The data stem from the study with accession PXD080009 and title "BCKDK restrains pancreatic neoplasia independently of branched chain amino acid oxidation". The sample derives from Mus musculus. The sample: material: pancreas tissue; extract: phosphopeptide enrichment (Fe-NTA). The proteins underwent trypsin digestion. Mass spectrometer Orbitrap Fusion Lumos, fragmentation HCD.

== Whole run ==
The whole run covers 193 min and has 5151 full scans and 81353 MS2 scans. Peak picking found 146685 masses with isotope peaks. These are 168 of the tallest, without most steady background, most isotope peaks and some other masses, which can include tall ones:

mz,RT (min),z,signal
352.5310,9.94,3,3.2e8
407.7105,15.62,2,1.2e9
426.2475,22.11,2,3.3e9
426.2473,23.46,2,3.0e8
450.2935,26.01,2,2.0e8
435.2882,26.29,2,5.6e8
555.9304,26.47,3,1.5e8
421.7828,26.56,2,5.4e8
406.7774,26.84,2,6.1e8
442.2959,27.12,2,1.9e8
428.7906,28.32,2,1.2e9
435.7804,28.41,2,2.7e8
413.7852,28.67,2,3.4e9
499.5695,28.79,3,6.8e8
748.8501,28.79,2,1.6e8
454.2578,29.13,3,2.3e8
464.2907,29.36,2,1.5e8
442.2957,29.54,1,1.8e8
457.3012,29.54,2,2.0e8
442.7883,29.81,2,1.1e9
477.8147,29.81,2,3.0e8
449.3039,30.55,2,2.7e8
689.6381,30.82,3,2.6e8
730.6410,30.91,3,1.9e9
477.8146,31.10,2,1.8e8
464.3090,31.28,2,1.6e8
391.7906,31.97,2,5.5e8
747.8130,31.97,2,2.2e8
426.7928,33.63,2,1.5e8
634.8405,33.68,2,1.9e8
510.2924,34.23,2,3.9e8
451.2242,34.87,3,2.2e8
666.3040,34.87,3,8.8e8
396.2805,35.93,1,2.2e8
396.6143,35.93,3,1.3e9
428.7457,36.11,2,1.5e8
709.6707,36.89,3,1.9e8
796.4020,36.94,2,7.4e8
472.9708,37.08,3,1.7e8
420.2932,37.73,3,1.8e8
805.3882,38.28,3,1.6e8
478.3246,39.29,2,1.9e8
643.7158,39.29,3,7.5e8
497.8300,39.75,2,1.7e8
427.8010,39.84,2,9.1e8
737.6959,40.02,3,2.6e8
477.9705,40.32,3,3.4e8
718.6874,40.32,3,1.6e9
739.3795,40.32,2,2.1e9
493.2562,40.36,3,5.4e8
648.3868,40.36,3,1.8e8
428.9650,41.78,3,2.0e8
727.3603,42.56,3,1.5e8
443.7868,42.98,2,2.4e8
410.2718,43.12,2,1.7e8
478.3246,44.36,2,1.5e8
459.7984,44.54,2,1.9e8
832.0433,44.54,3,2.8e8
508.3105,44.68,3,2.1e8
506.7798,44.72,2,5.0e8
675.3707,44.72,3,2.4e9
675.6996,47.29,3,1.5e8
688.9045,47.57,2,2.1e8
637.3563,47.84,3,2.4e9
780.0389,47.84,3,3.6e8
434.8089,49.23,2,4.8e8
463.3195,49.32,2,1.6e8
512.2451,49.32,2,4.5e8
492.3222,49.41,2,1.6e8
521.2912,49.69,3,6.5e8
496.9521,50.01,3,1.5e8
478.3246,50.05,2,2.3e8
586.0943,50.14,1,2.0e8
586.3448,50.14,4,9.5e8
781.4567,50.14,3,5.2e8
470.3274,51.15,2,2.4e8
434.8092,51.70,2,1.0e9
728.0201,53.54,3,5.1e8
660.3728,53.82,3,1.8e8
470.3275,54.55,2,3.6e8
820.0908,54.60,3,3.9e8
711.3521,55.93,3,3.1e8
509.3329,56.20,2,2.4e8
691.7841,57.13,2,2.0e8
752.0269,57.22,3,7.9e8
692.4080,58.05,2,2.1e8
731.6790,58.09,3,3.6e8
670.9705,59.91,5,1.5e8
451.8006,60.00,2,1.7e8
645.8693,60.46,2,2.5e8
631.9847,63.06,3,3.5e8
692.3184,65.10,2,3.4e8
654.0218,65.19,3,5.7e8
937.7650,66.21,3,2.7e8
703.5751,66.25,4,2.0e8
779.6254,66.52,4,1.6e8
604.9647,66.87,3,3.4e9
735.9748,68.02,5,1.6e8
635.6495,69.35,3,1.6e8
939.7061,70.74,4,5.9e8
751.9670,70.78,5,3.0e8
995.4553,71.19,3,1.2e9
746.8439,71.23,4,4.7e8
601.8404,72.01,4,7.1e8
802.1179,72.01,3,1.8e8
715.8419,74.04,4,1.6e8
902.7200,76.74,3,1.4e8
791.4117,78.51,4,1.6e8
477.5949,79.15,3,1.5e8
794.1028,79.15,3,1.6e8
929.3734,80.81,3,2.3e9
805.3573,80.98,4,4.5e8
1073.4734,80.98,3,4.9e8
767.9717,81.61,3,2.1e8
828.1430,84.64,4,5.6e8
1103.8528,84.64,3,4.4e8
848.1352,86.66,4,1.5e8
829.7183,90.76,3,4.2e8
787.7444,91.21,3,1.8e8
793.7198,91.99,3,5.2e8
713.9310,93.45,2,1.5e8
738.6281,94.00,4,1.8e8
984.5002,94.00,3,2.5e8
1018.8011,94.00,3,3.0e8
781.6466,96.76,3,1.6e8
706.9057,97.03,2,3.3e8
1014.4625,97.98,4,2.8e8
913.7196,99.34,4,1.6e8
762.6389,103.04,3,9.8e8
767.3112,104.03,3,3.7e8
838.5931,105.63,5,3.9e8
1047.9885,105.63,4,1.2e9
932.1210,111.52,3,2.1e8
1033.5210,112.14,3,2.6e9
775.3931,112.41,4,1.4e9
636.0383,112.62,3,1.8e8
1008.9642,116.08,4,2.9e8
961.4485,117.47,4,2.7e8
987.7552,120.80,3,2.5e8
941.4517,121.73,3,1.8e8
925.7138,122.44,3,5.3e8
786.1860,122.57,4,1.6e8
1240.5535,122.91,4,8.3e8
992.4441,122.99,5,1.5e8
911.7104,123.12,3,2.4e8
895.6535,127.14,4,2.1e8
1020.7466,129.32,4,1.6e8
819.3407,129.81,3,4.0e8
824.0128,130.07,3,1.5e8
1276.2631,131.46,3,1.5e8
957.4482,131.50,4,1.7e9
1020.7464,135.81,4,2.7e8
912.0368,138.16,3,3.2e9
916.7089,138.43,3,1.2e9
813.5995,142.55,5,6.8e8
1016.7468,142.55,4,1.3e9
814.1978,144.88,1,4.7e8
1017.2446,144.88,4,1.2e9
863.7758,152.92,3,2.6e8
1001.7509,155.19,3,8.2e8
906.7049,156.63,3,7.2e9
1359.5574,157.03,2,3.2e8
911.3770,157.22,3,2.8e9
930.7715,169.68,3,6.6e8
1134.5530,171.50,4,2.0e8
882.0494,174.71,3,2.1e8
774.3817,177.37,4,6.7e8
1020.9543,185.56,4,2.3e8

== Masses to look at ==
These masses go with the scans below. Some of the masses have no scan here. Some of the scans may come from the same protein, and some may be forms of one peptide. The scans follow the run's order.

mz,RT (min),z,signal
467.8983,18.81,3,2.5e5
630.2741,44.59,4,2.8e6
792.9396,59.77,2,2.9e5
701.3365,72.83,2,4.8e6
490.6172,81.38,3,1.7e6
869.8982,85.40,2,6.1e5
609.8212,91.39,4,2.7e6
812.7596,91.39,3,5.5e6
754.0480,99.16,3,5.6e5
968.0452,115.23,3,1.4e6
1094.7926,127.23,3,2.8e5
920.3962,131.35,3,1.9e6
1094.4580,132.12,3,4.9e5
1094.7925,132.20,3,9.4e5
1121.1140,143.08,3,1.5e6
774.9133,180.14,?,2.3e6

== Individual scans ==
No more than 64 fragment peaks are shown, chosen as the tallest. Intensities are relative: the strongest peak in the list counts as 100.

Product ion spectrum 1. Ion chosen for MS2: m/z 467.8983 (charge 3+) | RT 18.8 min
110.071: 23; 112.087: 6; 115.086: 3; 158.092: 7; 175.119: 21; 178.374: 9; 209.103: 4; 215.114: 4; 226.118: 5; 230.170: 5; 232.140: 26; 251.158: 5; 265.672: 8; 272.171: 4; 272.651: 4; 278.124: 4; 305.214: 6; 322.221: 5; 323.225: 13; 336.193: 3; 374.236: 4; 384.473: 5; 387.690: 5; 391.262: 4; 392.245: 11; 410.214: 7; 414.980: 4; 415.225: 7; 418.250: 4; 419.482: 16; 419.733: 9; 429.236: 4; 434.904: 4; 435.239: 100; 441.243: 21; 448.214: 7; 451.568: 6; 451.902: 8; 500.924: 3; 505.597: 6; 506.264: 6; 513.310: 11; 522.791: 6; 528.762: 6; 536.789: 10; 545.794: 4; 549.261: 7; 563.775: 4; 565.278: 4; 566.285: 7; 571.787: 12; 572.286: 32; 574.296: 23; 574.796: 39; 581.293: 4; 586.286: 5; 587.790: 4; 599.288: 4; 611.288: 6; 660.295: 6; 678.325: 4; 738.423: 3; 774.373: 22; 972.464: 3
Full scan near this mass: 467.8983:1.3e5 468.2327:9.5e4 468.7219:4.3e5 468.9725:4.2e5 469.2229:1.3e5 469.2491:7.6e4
Candidate: (tmtpro)-S(ph)RPQTSEGR - near certain, 99%
Protein: Keratinocyte differentiation factor 1 (Kdf1, A2A9F4) (or a close relative)
Annotated peaks:
| m/z | ion |
|---|---|
| 112.087 | imm R-17 |
| 158.092 | y1-17 |
| 175.119 | y1 |
| 215.114 | y2-17 |
| 232.140 | y2 |
| 265.672 | b2-98^2 |
| 305.214 | cleaved tag |
| 387.690 | y7^2 |
| 435.239 | p-98^3 |
| 448.214 | y4 |
| 536.789 | b7-98^2 |
| 549.261 | y5 |
| 611.288 | b2-17 |
| 660.295 | y6-17 |
| 774.373 | y7 |

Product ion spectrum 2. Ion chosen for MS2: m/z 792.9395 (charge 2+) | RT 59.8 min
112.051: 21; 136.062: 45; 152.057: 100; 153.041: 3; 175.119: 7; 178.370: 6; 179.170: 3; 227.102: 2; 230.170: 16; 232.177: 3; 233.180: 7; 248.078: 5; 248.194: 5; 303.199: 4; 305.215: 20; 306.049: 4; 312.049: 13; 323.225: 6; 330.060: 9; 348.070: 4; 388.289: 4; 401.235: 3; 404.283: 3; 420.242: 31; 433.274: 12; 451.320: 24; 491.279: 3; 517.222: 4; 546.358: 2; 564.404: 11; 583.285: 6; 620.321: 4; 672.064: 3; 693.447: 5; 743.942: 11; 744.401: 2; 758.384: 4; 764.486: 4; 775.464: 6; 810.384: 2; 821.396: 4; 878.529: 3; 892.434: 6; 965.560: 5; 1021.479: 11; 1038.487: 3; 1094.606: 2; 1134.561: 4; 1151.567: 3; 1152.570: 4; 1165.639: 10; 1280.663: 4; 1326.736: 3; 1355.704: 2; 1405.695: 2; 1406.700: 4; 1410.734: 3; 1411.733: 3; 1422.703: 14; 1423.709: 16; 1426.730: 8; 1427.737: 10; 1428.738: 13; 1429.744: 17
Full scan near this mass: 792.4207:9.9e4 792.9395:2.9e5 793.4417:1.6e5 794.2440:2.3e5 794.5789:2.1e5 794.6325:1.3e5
Candidate: (tmtpro)-DAFMDHLK(tmtpro) - long shot, 35%; alternatively other - likely, 65%
Protein: SRC kinase signaling inhibitor 1 (Srcin1, Q9QWI6), if the peptide is right
Annotated peaks:
| m/z | ion |
|---|---|
| 305.215 | cleaved tag |
| 420.242 | b1 |
| 451.320 | y1 |
| 491.279 | b2 |
| 564.404 | y2 |
| 1021.479 | b6 |
| 1094.606 | y6 |
| 1134.561 | b7 |
| 1165.639 | y7 |
Probably mixed in: (tmtpro)-QLTQPETSYGR, charge 2, m/z 792.42; its peaks: y1 175.119, b2 546.358, y5 583.285, b4 775.464, y9 1038.487, y10 1151.567

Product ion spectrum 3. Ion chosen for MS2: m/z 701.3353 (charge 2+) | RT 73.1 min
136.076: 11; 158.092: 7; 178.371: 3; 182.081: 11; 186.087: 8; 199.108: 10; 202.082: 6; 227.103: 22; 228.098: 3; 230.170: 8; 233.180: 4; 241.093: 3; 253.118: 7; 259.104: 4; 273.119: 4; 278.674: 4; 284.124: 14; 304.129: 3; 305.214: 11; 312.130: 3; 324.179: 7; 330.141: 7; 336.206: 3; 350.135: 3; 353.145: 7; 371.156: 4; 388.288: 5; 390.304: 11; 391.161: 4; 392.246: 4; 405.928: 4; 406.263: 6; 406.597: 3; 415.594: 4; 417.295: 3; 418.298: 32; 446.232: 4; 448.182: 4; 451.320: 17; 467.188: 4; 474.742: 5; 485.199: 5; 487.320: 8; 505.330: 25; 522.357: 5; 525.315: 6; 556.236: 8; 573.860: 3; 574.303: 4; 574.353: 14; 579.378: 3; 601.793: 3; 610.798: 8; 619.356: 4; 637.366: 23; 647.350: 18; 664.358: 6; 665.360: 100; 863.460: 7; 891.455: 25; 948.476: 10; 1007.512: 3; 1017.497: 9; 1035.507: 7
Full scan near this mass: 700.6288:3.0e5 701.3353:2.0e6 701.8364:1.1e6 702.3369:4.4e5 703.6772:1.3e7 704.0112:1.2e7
Candidate: (tmtpro)-ISC(cam)PEGSNAY - near certain, 99%
Protein: Lithostathine-1 (Reg1, P43137)
Annotated peaks:
| m/z | ion |
|---|---|
| 136.076 | imm Y |
| 158.092 | int(NA-28) |
| 182.081 | y1 |
| 186.087 | int(NA) |
| 199.108 | int(PE-28) |
| 202.082 | int(SN) |
| 227.103 | int(PE) |
| 241.093 | int(GSN-18) |
| 253.118 | y2 |
| 259.104 | int(GSN) |
| 273.119 | int(SNA) |
| 284.124 | int(PEG) |
| 305.214 | cleaved tag |
| 330.141 | int(GSNA) |
| 350.135 | y3-17 |
| 371.156 | int(PEGS) |
| 390.304 | a1 |
| 418.298 | b1 |
| 485.199 | int(PEGSN) |
| 487.320 | b2-18 |
| 505.330 | b2 |
| 556.236 | int(PEGSNA) |
| 637.366 | a3 |
| 647.350 | b3-18 |
| 665.360 | b3 |
| 863.460 | a5 |
| 891.455 | b5 |
| 948.476 | b6 |
| 1007.512 | a7 |
| 1017.497 | b7-18 |
| 1035.507 | b7 |

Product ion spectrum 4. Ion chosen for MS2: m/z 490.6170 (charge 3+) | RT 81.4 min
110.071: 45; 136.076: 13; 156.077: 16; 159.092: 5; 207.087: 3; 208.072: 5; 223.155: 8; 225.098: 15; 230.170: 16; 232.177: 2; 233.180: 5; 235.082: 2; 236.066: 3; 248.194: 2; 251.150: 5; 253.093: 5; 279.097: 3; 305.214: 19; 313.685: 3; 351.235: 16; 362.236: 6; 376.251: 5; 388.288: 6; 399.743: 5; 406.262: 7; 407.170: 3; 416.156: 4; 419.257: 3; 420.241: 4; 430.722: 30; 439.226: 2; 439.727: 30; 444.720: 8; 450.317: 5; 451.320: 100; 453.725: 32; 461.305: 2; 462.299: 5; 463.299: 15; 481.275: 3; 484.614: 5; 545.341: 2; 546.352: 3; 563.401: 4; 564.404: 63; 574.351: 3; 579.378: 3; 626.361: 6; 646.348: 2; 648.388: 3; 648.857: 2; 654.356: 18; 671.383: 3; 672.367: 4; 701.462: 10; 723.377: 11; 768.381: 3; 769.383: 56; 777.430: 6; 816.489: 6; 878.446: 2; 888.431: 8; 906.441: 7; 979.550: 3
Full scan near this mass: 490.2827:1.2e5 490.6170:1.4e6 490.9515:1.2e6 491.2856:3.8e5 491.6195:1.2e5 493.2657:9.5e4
Candidate: (tmtpro)-AFMDHLK(tmtpro) - very likely, 90%
Protein: SRC kinase signaling inhibitor 1 (Srcin1, Q9QWI6) (or a close relative)
Annotated peaks:
| m/z | ion |
|---|---|
| 110.071 | imm H |
| 223.155 | int(HL-28) |
| 225.098 | int(DH-28) |
| 251.150 | int(HL) |
| 253.093 | int(DH) |
| 305.214 | cleaved tag |
| 351.235 | y3^2 |
| 376.251 | b1 |
| 399.743 | y4-18^2 |
| 444.720 | b5-18^2 |
| 451.320 | y1 |
| 453.725 | b5^2 |
| 484.614 | p-18^3 |
| 564.404 | y2 |
| 626.361 | a3 |
| 654.356 | b3 |
| 701.462 | y3 |
| 769.383 | b4 |
| 816.489 | y4 |
| 878.446 | a5 |
| 888.431 | b5-18 |
| 906.441 | b5 |

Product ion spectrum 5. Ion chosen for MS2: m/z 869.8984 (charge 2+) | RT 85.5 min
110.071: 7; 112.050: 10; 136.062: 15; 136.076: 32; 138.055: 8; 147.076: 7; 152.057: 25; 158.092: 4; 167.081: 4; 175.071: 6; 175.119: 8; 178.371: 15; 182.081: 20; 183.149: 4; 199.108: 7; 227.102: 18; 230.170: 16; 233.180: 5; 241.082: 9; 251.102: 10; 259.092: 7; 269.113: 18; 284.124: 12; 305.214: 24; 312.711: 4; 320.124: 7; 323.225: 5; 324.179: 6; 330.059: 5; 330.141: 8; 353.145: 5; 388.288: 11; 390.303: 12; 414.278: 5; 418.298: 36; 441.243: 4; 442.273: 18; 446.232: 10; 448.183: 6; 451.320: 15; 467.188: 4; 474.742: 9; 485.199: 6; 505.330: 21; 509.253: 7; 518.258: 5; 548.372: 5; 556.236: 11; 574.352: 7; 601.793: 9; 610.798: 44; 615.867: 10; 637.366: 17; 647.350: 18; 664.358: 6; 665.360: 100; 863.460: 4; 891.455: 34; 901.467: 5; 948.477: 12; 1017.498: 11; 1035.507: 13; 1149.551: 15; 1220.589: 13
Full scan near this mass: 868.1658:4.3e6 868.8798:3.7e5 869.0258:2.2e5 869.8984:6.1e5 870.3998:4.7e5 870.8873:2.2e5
Compared with scan 3, this peptide measures about 337.13 Da heavier. The peaks in common include that scan's b1, b2, b3, b5, b6, b7 and y1.
Candidate: (tmtpro)-ISC(cam)PEGSNAYSSY - near certain, 99%
Protein: Lithostathine-1 (Reg1, P43137)
Annotated peaks:
| m/z | ion |
|---|---|
| 136.076 | imm Y |
| 147.076 | int(SS-28) |
| 175.071 | int(SS) |
| 182.081 | y1 |
| 199.108 | int(PE-28) |
| 227.102 | int(PE) |
| 251.102 | y2-18 |
| 269.113 | y2 |
| 284.124 | int(PEG) |
| 305.214 | cleaved tag |
| 330.141 | int(GSNA) |
| 390.303 | a1 |
| 418.298 | b1 |
| 485.199 | int(PEGSN) |
| 505.330 | b2 |
| 556.236 | int(PEGSNA) |
| 637.366 | a3 |
| 647.350 | b3-18 |
| 665.360 | b3 |
| 863.460 | a5 |
| 891.455 | b5 |
| 948.477 | b6 |
| 1017.498 | b7-18 |
| 1035.507 | b7 |
| 1149.551 | b8 |
| 1220.589 | b9 |

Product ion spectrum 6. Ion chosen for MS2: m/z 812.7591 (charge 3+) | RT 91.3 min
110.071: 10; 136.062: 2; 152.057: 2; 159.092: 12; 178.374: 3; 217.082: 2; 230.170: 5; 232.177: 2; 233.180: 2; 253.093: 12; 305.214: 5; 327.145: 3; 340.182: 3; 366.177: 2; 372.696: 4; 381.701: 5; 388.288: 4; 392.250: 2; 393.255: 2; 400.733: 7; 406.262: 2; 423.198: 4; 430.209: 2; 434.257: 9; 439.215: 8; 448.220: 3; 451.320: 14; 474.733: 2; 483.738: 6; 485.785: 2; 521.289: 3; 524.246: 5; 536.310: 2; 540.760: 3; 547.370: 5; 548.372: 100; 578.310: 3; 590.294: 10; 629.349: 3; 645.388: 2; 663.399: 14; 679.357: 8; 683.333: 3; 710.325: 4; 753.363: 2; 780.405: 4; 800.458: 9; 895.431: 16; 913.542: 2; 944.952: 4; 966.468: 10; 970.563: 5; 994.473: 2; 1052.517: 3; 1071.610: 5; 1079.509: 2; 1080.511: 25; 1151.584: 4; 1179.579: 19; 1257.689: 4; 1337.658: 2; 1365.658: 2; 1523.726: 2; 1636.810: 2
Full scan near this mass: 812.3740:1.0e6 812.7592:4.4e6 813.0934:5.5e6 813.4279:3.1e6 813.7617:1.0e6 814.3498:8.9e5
Candidate: (tmtpro)-ESGTTDANVWTGLHDPK(tmtpro) - near certain, 99%
Protein: Lithostathine-1 (Reg1, P43137)
Annotated peaks:
| m/z | ion |
|---|---|
| 110.071 | imm H |
| 159.092 | imm W |
| 217.082 | int(TD) |
| 253.093 | int(HD) |
| 305.214 | cleaved tag |
| 366.177 | int(LHD) |
| 400.733 | y4^2 |
| 406.262 | a1 |
| 423.198 | int(GLHD) |
| 434.257 | b1 |
| 451.320 | y1 |
| 485.785 | y6^2 |
| 521.289 | b2 |
| 536.310 | y7^2 |
| 548.372 | y2 |
| 578.310 | b3 |
| 629.349 | y8^2 |
| 645.388 | y3-18 |
| 663.399 | y3 |
| 679.357 | b4 |
| 780.405 | b5 |
| 800.458 | y4 |
| 895.431 | b6 |
| 913.542 | y5 |
| 944.952 | b15^2 |
| 966.468 | b7 |
| 970.563 | y6 |
| 1052.517 | a8 |
| 1071.610 | y7 |
| 1080.511 | b8 |
| 1151.584 | a9 |
| 1179.579 | b9 |
| 1257.689 | y8 |
| 1337.658 | a10 |
| 1365.658 | b10 |
| 1523.726 | b12 |
| 1636.810 | b13 |

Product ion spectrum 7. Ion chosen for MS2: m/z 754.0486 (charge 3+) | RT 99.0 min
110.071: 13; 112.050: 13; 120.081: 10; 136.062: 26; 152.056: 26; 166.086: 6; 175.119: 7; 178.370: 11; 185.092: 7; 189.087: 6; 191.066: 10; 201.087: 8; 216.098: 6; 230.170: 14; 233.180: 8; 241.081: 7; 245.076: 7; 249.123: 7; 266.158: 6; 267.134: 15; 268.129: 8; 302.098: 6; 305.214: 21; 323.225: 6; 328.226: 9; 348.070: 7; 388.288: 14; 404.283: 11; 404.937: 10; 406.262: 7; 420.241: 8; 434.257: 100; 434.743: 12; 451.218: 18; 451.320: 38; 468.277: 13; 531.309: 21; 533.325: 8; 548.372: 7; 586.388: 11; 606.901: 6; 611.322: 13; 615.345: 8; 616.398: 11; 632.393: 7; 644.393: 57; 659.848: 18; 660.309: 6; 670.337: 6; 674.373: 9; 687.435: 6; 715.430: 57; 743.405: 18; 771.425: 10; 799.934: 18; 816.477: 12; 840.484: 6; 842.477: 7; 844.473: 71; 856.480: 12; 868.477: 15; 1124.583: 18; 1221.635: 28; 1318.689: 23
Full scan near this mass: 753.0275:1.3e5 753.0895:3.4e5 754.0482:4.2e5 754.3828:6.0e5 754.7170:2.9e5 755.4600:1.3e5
Candidate: (tmtpro)-EPLAEPPPTRHS(ph)LPSTF - likely, 80%; alternatively (tmtpro)-EPLAEPPPT(ph)RHSLPSTF - long shot, 20%
The peaks do not settle the modification site.
Protein: Keratinocyte differentiation factor 1 (Kdf1, A2A9F4) (or a close relative)
Annotated peaks (best match):
| m/z | ion |
|---|---|
| 110.071 | imm H |
| 120.081 | imm F |
| 166.086 | y1 |
| 185.092 | int(PS) |
| 189.087 | int(ST) |
| 201.087 | int(AE) |
| 249.123 | y2-18 |
| 267.134 | y2 |
| 305.214 | cleaved tag |
| 406.262 | a1 |
| 434.257 | b1 |
| 451.218 | y4 |
| 531.309 | b2 |
| 611.322 | y11-98^2 |
| 616.398 | a3 |
| 644.393 | b3 |
| 659.848 | y12-98^2 |
| 660.309 | y11^2 |
| 687.435 | a4 |
| 715.430 | b4 |
| 799.934 | b12-98^2 |
| 816.477 | a5 |
| 844.473 | b5 |
| 856.480 | b13-98^2 |
| 1124.583 | y10-98 |
| 1221.635 | y11-98 |
| 1318.689 | y12-98 |

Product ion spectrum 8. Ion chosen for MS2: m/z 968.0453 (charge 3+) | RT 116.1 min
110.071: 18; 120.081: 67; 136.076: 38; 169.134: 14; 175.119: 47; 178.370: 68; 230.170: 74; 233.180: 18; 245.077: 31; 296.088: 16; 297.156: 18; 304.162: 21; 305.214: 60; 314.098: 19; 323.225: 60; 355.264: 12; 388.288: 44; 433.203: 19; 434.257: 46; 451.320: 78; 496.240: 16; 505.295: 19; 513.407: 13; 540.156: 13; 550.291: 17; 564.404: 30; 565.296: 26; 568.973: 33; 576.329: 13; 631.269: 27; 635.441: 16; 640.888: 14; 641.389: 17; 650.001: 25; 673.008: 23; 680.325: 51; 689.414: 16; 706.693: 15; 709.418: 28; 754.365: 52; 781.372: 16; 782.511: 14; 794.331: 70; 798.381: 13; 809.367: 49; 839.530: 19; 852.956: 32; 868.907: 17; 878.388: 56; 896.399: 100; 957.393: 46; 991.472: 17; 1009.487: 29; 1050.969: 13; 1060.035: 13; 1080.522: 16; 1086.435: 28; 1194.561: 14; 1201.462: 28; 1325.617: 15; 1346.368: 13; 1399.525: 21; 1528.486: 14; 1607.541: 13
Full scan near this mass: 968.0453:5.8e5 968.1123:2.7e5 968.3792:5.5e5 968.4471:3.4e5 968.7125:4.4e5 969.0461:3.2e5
Candidate: (tmtpro)-EMDESLANLS(ph)EDEYYS(ph)EEER - near certain, 99%
Protein: Lysine-specific histone demethylase 1A (Kdm1a, Q6ZQ88)
Annotated peaks:
| m/z | ion |
|---|---|
| 136.076 | imm Y |
| 175.119 | y1 |
| 304.162 | y2 |
| 305.214 | cleaved tag |
| 433.203 | y3 |
| 434.257 | b1 |
| 565.296 | b2 |
| 631.269 | y5-98 |
| 680.325 | b3 |
| 781.372 | a4 |
| 794.331 | y6-98 |
| 809.367 | b4 |
| 878.388 | b5-18 |
| 896.399 | b5 |
| 957.393 | y7-98 |
| 991.472 | b6-18 |
| 1009.487 | b6 |
| 1080.522 | b7 |
| 1086.435 | y8-98 |
| 1194.561 | b8 |
| 1201.462 | y9-98 |

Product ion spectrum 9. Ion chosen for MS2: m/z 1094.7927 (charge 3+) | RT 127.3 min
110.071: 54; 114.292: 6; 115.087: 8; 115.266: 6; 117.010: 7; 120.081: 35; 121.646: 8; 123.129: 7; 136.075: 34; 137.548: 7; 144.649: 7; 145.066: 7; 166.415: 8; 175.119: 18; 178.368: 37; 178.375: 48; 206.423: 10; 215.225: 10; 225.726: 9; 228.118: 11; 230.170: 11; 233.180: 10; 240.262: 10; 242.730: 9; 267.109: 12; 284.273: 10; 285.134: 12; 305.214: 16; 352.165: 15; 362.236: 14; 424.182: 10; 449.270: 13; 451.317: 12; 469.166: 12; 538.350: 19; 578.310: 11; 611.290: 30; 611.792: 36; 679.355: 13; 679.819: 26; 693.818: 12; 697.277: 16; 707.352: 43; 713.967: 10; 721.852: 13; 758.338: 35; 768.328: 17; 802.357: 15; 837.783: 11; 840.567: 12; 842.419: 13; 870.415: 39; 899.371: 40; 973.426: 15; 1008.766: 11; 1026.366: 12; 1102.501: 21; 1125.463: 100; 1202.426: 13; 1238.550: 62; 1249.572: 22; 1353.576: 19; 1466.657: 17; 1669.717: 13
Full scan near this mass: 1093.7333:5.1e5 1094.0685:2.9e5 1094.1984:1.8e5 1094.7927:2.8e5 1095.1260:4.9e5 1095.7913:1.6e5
Candidate: (tmtpro)-GSEEYYS(ph)FHESDLDLPEMGSGSMSSR isolated at M+1 - near certain, 99%
Protein: Keratinocyte differentiation factor 1 (Kdf1, A2A9F4) (or a close relative)
Annotated peaks:
| m/z | ion |
|---|---|
| 110.071 | imm H |
| 120.081 | imm F |
| 136.075 | imm Y |
| 175.119 | y1 |
| 267.109 | int(HE) |
| 285.134 | int(FH) |
| 305.214 | cleaved tag |
| 362.236 | b1 |
| 449.270 | b2 |
| 469.166 | int(HESD) |
| 578.310 | b3 |
| 679.355 | a4 |
| 693.818 | b9-98^2 |
| 707.352 | b4 |
| 758.338 | b10-98^2 |
| 768.328 | y8 |
| 842.419 | a5 |
| 870.415 | b5 |
| 899.371 | y9 |
| 973.426 | b14-98^2 |
| 1102.501 | b7-98 |
| 1125.463 | y11 |
| 1238.550 | y12 |
| 1249.572 | b8-98 |
| 1353.576 | y13 |
| 1466.657 | y14 |

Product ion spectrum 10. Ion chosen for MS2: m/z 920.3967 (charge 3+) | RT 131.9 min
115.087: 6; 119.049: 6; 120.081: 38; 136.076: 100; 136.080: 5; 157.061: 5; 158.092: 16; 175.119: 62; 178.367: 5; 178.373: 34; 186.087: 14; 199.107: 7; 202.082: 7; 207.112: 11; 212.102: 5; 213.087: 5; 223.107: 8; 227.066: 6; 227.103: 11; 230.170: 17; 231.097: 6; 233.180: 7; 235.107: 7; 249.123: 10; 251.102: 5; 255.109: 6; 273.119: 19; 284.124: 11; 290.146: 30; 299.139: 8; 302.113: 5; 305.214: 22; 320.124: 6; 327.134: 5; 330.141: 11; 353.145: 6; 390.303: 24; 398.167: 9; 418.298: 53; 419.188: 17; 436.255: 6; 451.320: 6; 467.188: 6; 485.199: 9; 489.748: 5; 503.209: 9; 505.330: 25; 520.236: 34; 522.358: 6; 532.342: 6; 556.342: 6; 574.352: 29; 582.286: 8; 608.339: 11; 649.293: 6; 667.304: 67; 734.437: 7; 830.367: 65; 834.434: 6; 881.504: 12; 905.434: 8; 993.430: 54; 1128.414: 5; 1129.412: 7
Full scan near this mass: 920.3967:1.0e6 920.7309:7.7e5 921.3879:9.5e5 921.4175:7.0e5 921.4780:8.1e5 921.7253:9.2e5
Candidate: (tmtpro)-ISCPEGSNAYSSYCYYFTEDR - very likely, 90%
Protein: Lithostathine-1 (Reg1, P43137)
Annotated peaks:
| m/z | ion |
|---|---|
| 120.081 | imm F |
| 136.076 | imm Y |
| 158.092 | y1-17 |
| 175.119 | y1 |
| 186.087 | int(NA) |
| 199.107 | int(PE-28) |
| 202.082 | int(SN) |
| 207.112 | int(AY-28) |
| 213.087 | int(TE-18) |
| 223.107 | int(YS-28) |
| 227.103 | int(PE) |
| 231.097 | int(TE) |
| 235.107 | int(AY) |
| 249.123 | int(FT) |
| 251.102 | int(YS) |
| 273.119 | y2-17 |
| 284.124 | int(PEG) |
| 290.146 | y2 |
| 299.139 | int(YY-28) |
| 305.214 | cleaved tag |
| 327.134 | int(YY) |
| 330.141 | int(GSNA) |
| 390.303 | a1 |
| 418.298 | b1 |
| 419.188 | y3 |
| 485.199 | int(PEGSN) |
| 503.209 | y4-17 |
| 505.330 | b2 |
| 520.236 | y4 |
| 608.339 | b3 |
| 649.293 | y5-18 |
| 667.304 | y5 |
| 830.367 | y6 |
| 834.434 | b5 |
| 993.430 | y7 |

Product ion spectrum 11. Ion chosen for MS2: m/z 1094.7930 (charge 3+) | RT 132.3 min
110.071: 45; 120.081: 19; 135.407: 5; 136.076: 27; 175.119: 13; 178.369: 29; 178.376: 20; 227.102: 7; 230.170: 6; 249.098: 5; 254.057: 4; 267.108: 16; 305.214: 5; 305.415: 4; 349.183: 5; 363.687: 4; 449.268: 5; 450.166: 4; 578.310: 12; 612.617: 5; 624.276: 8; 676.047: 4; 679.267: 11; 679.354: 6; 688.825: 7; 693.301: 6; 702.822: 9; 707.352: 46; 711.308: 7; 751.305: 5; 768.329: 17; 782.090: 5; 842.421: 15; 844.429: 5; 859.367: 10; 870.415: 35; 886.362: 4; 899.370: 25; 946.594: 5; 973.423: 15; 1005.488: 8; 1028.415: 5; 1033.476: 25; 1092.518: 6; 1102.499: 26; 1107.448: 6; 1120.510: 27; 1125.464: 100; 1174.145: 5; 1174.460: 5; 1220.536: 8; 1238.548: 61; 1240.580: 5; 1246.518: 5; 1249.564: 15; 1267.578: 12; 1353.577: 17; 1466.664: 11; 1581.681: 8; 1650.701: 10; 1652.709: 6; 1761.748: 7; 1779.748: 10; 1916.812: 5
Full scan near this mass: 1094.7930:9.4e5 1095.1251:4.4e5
Candidate: (tmtpro)-GSEEYYSFHES(ph)DLDLPEMGSGSMSSR isolated at M+1 - near certain, 99%
Protein: Keratinocyte differentiation factor 1 (Kdf1, A2A9F4) (or a close relative)
Annotated peaks:
| m/z | ion |
|---|---|
| 110.071 | imm H |
| 120.081 | imm F |
| 136.076 | imm Y |
| 175.119 | y1 |
| 227.102 | int(PE) |
| 249.098 | int(HE-18) |
| 267.108 | int(HE) |
| 305.214 | cleaved tag |
| 349.183 | y3 |
| 449.268 | b2 |
| 578.310 | b3 |
| 624.276 | y6 |
| 679.354 | a4 |
| 693.301 | y7-18 |
| 702.822 | b9^2 |
| 707.352 | b4 |
| 711.308 | y7 |
| 751.305 | y8-17 |
| 768.329 | y8 |
| 842.421 | a5 |
| 859.367 | b12-98^2 |
| 870.415 | b5 |
| 899.370 | y9 |
| 973.423 | b14-98^2 |
| 1005.488 | a6 |
| 1028.415 | y10 |
| 1033.476 | b6 |
| 1092.518 | a7 |
| 1102.499 | b7-18 |
| 1107.448 | y11-18 |
| 1120.510 | b7 |
| 1125.464 | y11 |
| 1220.536 | y12-18 |
| 1238.548 | y12 |
| 1249.564 | b8-18 |
| 1267.578 | b8 |
| 1353.577 | y13 |
| 1466.664 | y14 |
| 1581.681 | y15 |
| 1650.701 | y16-98 |
| 1779.748 | y17-98 |
| 1916.812 | y18-98 |

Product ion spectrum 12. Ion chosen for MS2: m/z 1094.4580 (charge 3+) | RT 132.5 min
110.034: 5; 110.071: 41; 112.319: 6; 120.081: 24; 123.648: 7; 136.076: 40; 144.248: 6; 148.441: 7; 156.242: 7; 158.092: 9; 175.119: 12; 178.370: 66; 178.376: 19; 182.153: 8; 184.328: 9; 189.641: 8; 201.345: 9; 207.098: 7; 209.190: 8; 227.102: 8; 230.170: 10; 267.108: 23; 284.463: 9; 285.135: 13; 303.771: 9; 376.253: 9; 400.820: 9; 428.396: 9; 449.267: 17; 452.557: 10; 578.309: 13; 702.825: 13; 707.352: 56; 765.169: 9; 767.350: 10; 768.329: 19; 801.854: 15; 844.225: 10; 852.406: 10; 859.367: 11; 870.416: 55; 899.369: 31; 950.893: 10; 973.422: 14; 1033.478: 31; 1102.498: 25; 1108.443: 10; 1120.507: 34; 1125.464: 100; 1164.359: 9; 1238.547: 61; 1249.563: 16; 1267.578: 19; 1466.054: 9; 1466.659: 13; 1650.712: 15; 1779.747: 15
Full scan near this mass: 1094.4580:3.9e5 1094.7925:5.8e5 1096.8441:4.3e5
Candidate: (tmtpro)-GSEEYYSFHES(ph)DLDLPEMGSGSMSSR - near certain, 99%
Protein: Keratinocyte differentiation factor 1 (Kdf1, A2A9F4) (or a close relative)
Annotated peaks:
| m/z | ion |
|---|---|
| 110.071 | imm H |
| 120.081 | imm F |
| 136.076 | imm Y |
| 158.092 | y1-17 |
| 175.119 | y1 |
| 227.102 | int(PE) |
| 267.108 | int(HE) |
| 285.135 | int(FH) |
| 449.267 | b2 |
| 578.309 | b3 |
| 702.825 | b9^2 |
| 707.352 | b4 |
| 767.350 | b10^2 |
| 768.329 | y8 |
| 801.854 | b11-98^2 |
| 852.406 | b5-18 |
| 859.367 | b12-98^2 |
| 870.416 | b5 |
| 899.369 | y9 |
| 973.422 | b14-98^2 |
| 1033.478 | b6 |
| 1102.498 | b7-18 |
| 1108.443 | y11-17 |
| 1120.507 | b7 |
| 1125.464 | y11 |
| 1238.547 | y12 |
| 1249.563 | b8-18 |
| 1267.578 | b8 |
| 1466.659 | y14 |
| 1650.712 | y16-98 |
| 1779.747 | y17-98 |

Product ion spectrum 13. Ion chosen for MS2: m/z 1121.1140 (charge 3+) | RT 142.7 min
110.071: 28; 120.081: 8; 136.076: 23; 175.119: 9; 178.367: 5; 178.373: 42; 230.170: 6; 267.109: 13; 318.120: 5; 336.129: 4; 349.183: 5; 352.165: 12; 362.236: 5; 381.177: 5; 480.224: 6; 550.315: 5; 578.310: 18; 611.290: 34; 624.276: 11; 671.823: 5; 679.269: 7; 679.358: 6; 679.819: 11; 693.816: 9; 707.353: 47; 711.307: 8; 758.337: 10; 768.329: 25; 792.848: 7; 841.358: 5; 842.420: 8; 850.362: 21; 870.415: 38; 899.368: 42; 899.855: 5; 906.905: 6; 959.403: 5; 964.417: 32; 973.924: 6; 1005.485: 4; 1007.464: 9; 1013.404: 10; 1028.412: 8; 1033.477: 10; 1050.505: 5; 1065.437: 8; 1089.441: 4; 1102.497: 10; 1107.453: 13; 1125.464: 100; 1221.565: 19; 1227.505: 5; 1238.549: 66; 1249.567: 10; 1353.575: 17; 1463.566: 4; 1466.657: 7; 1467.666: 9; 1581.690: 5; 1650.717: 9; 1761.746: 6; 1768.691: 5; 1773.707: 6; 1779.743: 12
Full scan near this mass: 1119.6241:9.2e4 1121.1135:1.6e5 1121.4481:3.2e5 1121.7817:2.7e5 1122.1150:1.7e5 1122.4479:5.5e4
Against scan 12, this peptide measures about 79.97 Da heavier. Recurring here: that scan's b5, b6, y1, y8, y9, y11, y12 and y14.
Candidate: (tmtpro)-GSEEYYS(ph)FHES(ph)DLDLPEMGSGSMSSR - near certain, 99%
Protein: Keratinocyte differentiation factor 1 (Kdf1, A2A9F4) (or a close relative)
Annotated peaks:
| m/z | ion |
|---|---|
| 110.071 | imm H |
| 120.081 | imm F |
| 136.076 | imm Y |
| 175.119 | y1 |
| 267.109 | int(HE) |
| 349.183 | y3 |
| 362.236 | b1 |
| 480.224 | y4 |
| 550.315 | a3 |
| 578.310 | b3 |
| 624.276 | y6 |
| 679.358 | a4 |
| 693.816 | b9-98^2 |
| 707.353 | b4 |
| 711.307 | y7 |
| 758.337 | b10-98^2 |
| 768.329 | y8 |
| 842.420 | a5 |
| 870.415 | b5 |
| 899.368 | y9 |
| 1005.485 | a6 |
| 1013.404 | b14-98^2 |
| 1028.412 | y10 |
| 1033.477 | b6 |
| 1102.497 | b7-98 |
| 1107.453 | y11-18 |
| 1125.464 | y11 |
| 1238.549 | y12 |
| 1249.567 | b8-98 |
| 1353.575 | y13 |
| 1466.657 | y14 |
| 1467.666 | y14 iso1 |
| 1581.690 | y15 |
| 1650.717 | y16-98 |
| 1779.743 | y17-98 |

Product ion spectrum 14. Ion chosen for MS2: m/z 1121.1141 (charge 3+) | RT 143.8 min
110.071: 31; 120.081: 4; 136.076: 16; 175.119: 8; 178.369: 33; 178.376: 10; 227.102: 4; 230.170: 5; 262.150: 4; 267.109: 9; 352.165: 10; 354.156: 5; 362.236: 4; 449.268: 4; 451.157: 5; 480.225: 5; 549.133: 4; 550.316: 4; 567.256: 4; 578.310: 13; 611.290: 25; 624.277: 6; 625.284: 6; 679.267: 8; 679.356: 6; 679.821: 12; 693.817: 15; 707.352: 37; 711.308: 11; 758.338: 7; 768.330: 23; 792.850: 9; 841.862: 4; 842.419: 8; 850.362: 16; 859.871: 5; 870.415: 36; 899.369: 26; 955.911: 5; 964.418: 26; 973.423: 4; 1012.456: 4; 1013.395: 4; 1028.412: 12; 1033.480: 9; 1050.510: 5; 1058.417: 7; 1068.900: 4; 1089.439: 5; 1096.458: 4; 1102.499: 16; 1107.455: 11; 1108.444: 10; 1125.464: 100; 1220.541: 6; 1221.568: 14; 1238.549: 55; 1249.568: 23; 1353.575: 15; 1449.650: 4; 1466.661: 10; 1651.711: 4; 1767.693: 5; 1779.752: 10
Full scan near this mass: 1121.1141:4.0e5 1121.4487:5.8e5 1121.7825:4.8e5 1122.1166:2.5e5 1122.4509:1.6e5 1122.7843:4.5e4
The same precursor as scan 13. The peaks in common include that scan's y7, y8, y9, y10, y11, y12, y13 and y14.
Candidate: (tmtpro)-GSEEYYS(ph)FHES(ph)DLDLPEMGSGSMSSR - near certain, 99%
Protein: Keratinocyte differentiation factor 1 (Kdf1, A2A9F4) (or a close relative)
Annotated peaks:
| m/z | ion |
|---|---|
| 110.071 | imm H |
| 120.081 | imm F |
| 136.076 | imm Y |
| 175.119 | y1 |
| 227.102 | int(PE) |
| 262.150 | y2 |
| 267.109 | int(HE) |
| 362.236 | b1 |
| 449.268 | b2 |
| 480.225 | y4 |
| 549.133 | int(HES(ph)D) |
| 550.316 | a3 |
| 567.256 | y5 |
| 578.310 | b3 |
| 624.277 | y6 |
| 679.356 | a4 |
| 693.817 | b9-98^2 |
| 707.352 | b4 |
| 711.308 | y7 |
| 758.338 | b10-98^2 |
| 768.330 | y8 |
| 842.419 | a5 |
| 870.415 | b5 |
| 899.369 | y9 |
| 1028.412 | y10 |
| 1033.480 | b6 |
| 1102.499 | b7-98 |
| 1107.455 | y11-18 |
| 1108.444 | y11-17 |
| 1125.464 | y11 |
| 1220.541 | y12-18 |
| 1238.549 | y12 |
| 1249.568 | b8-98 |
| 1353.575 | y13 |
| 1466.661 | y14 |
| 1779.752 | y17-98 |

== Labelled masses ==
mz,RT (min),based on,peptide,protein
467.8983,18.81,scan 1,(tmtpro)-S(ph)RPQTSEGR,Kdf1 (or a close relative)
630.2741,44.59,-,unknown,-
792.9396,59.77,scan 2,(tmtpro)-DAFMDHLK(tmtpro) (only a guess),"Srcin1, if the peptide is right"
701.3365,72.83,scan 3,(tmtpro)-ISC(cam)PEGSNAY,Reg1
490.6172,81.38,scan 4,(tmtpro)-AFMDHLK(tmtpro),Srcin1 (or a close relative)
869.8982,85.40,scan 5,(tmtpro)-ISC(cam)PEGSNAYSSY,Reg1
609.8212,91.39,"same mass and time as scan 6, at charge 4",(tmtpro)-ESGTTDANVWTGLHDPK(tmtpro),Reg1
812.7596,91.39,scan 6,(tmtpro)-ESGTTDANVWTGLHDPK(tmtpro),Reg1
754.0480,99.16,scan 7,(tmtpro)-EPLAEPPPTRHS(ph)LPSTF (site uncertain),Kdf1 (or a close relative)
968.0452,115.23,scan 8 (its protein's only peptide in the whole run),(tmtpro)-EMDESLANLS(ph)EDEYYS(ph)EEER,Kdm1a (rests on one peptide)
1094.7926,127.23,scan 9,(tmtpro)-GSEEYYS(ph)FHESDLDLPEMGSGSMSSR isolated at M+1,Kdf1 (or a close relative)
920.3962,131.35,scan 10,(tmtpro)-ISCPEGSNAYSSYCYYFTEDR,Reg1
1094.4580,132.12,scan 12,(tmtpro)-GSEEYYSFHES(ph)DLDLPEMGSGSMSSR,Kdf1 (or a close relative)
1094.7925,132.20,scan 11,(tmtpro)-GSEEYYSFHES(ph)DLDLPEMGSGSMSSR isolated at M+1,Kdf1 (or a close relative)
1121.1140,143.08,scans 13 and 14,(tmtpro)-GSEEYYS(ph)FHES(ph)DLDLPEMGSGSMSSR,Kdf1 (or a close relative)
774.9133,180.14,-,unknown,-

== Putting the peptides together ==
- Scans 1, 7, 9, 11, 12, 13 and 14: 3 peptides of Keratinocyte differentiation factor 1 (Kdf1, A2A9F4). These scans cover residues 190-206, 212-237 and 311-319 of its 397 residues.
- Scans 3, 5, 6 and 10: 4 peptides of Lithostathine-1 (Reg1, P43137). These scans cover residues 33-53 and 89-105 of its 165 residues.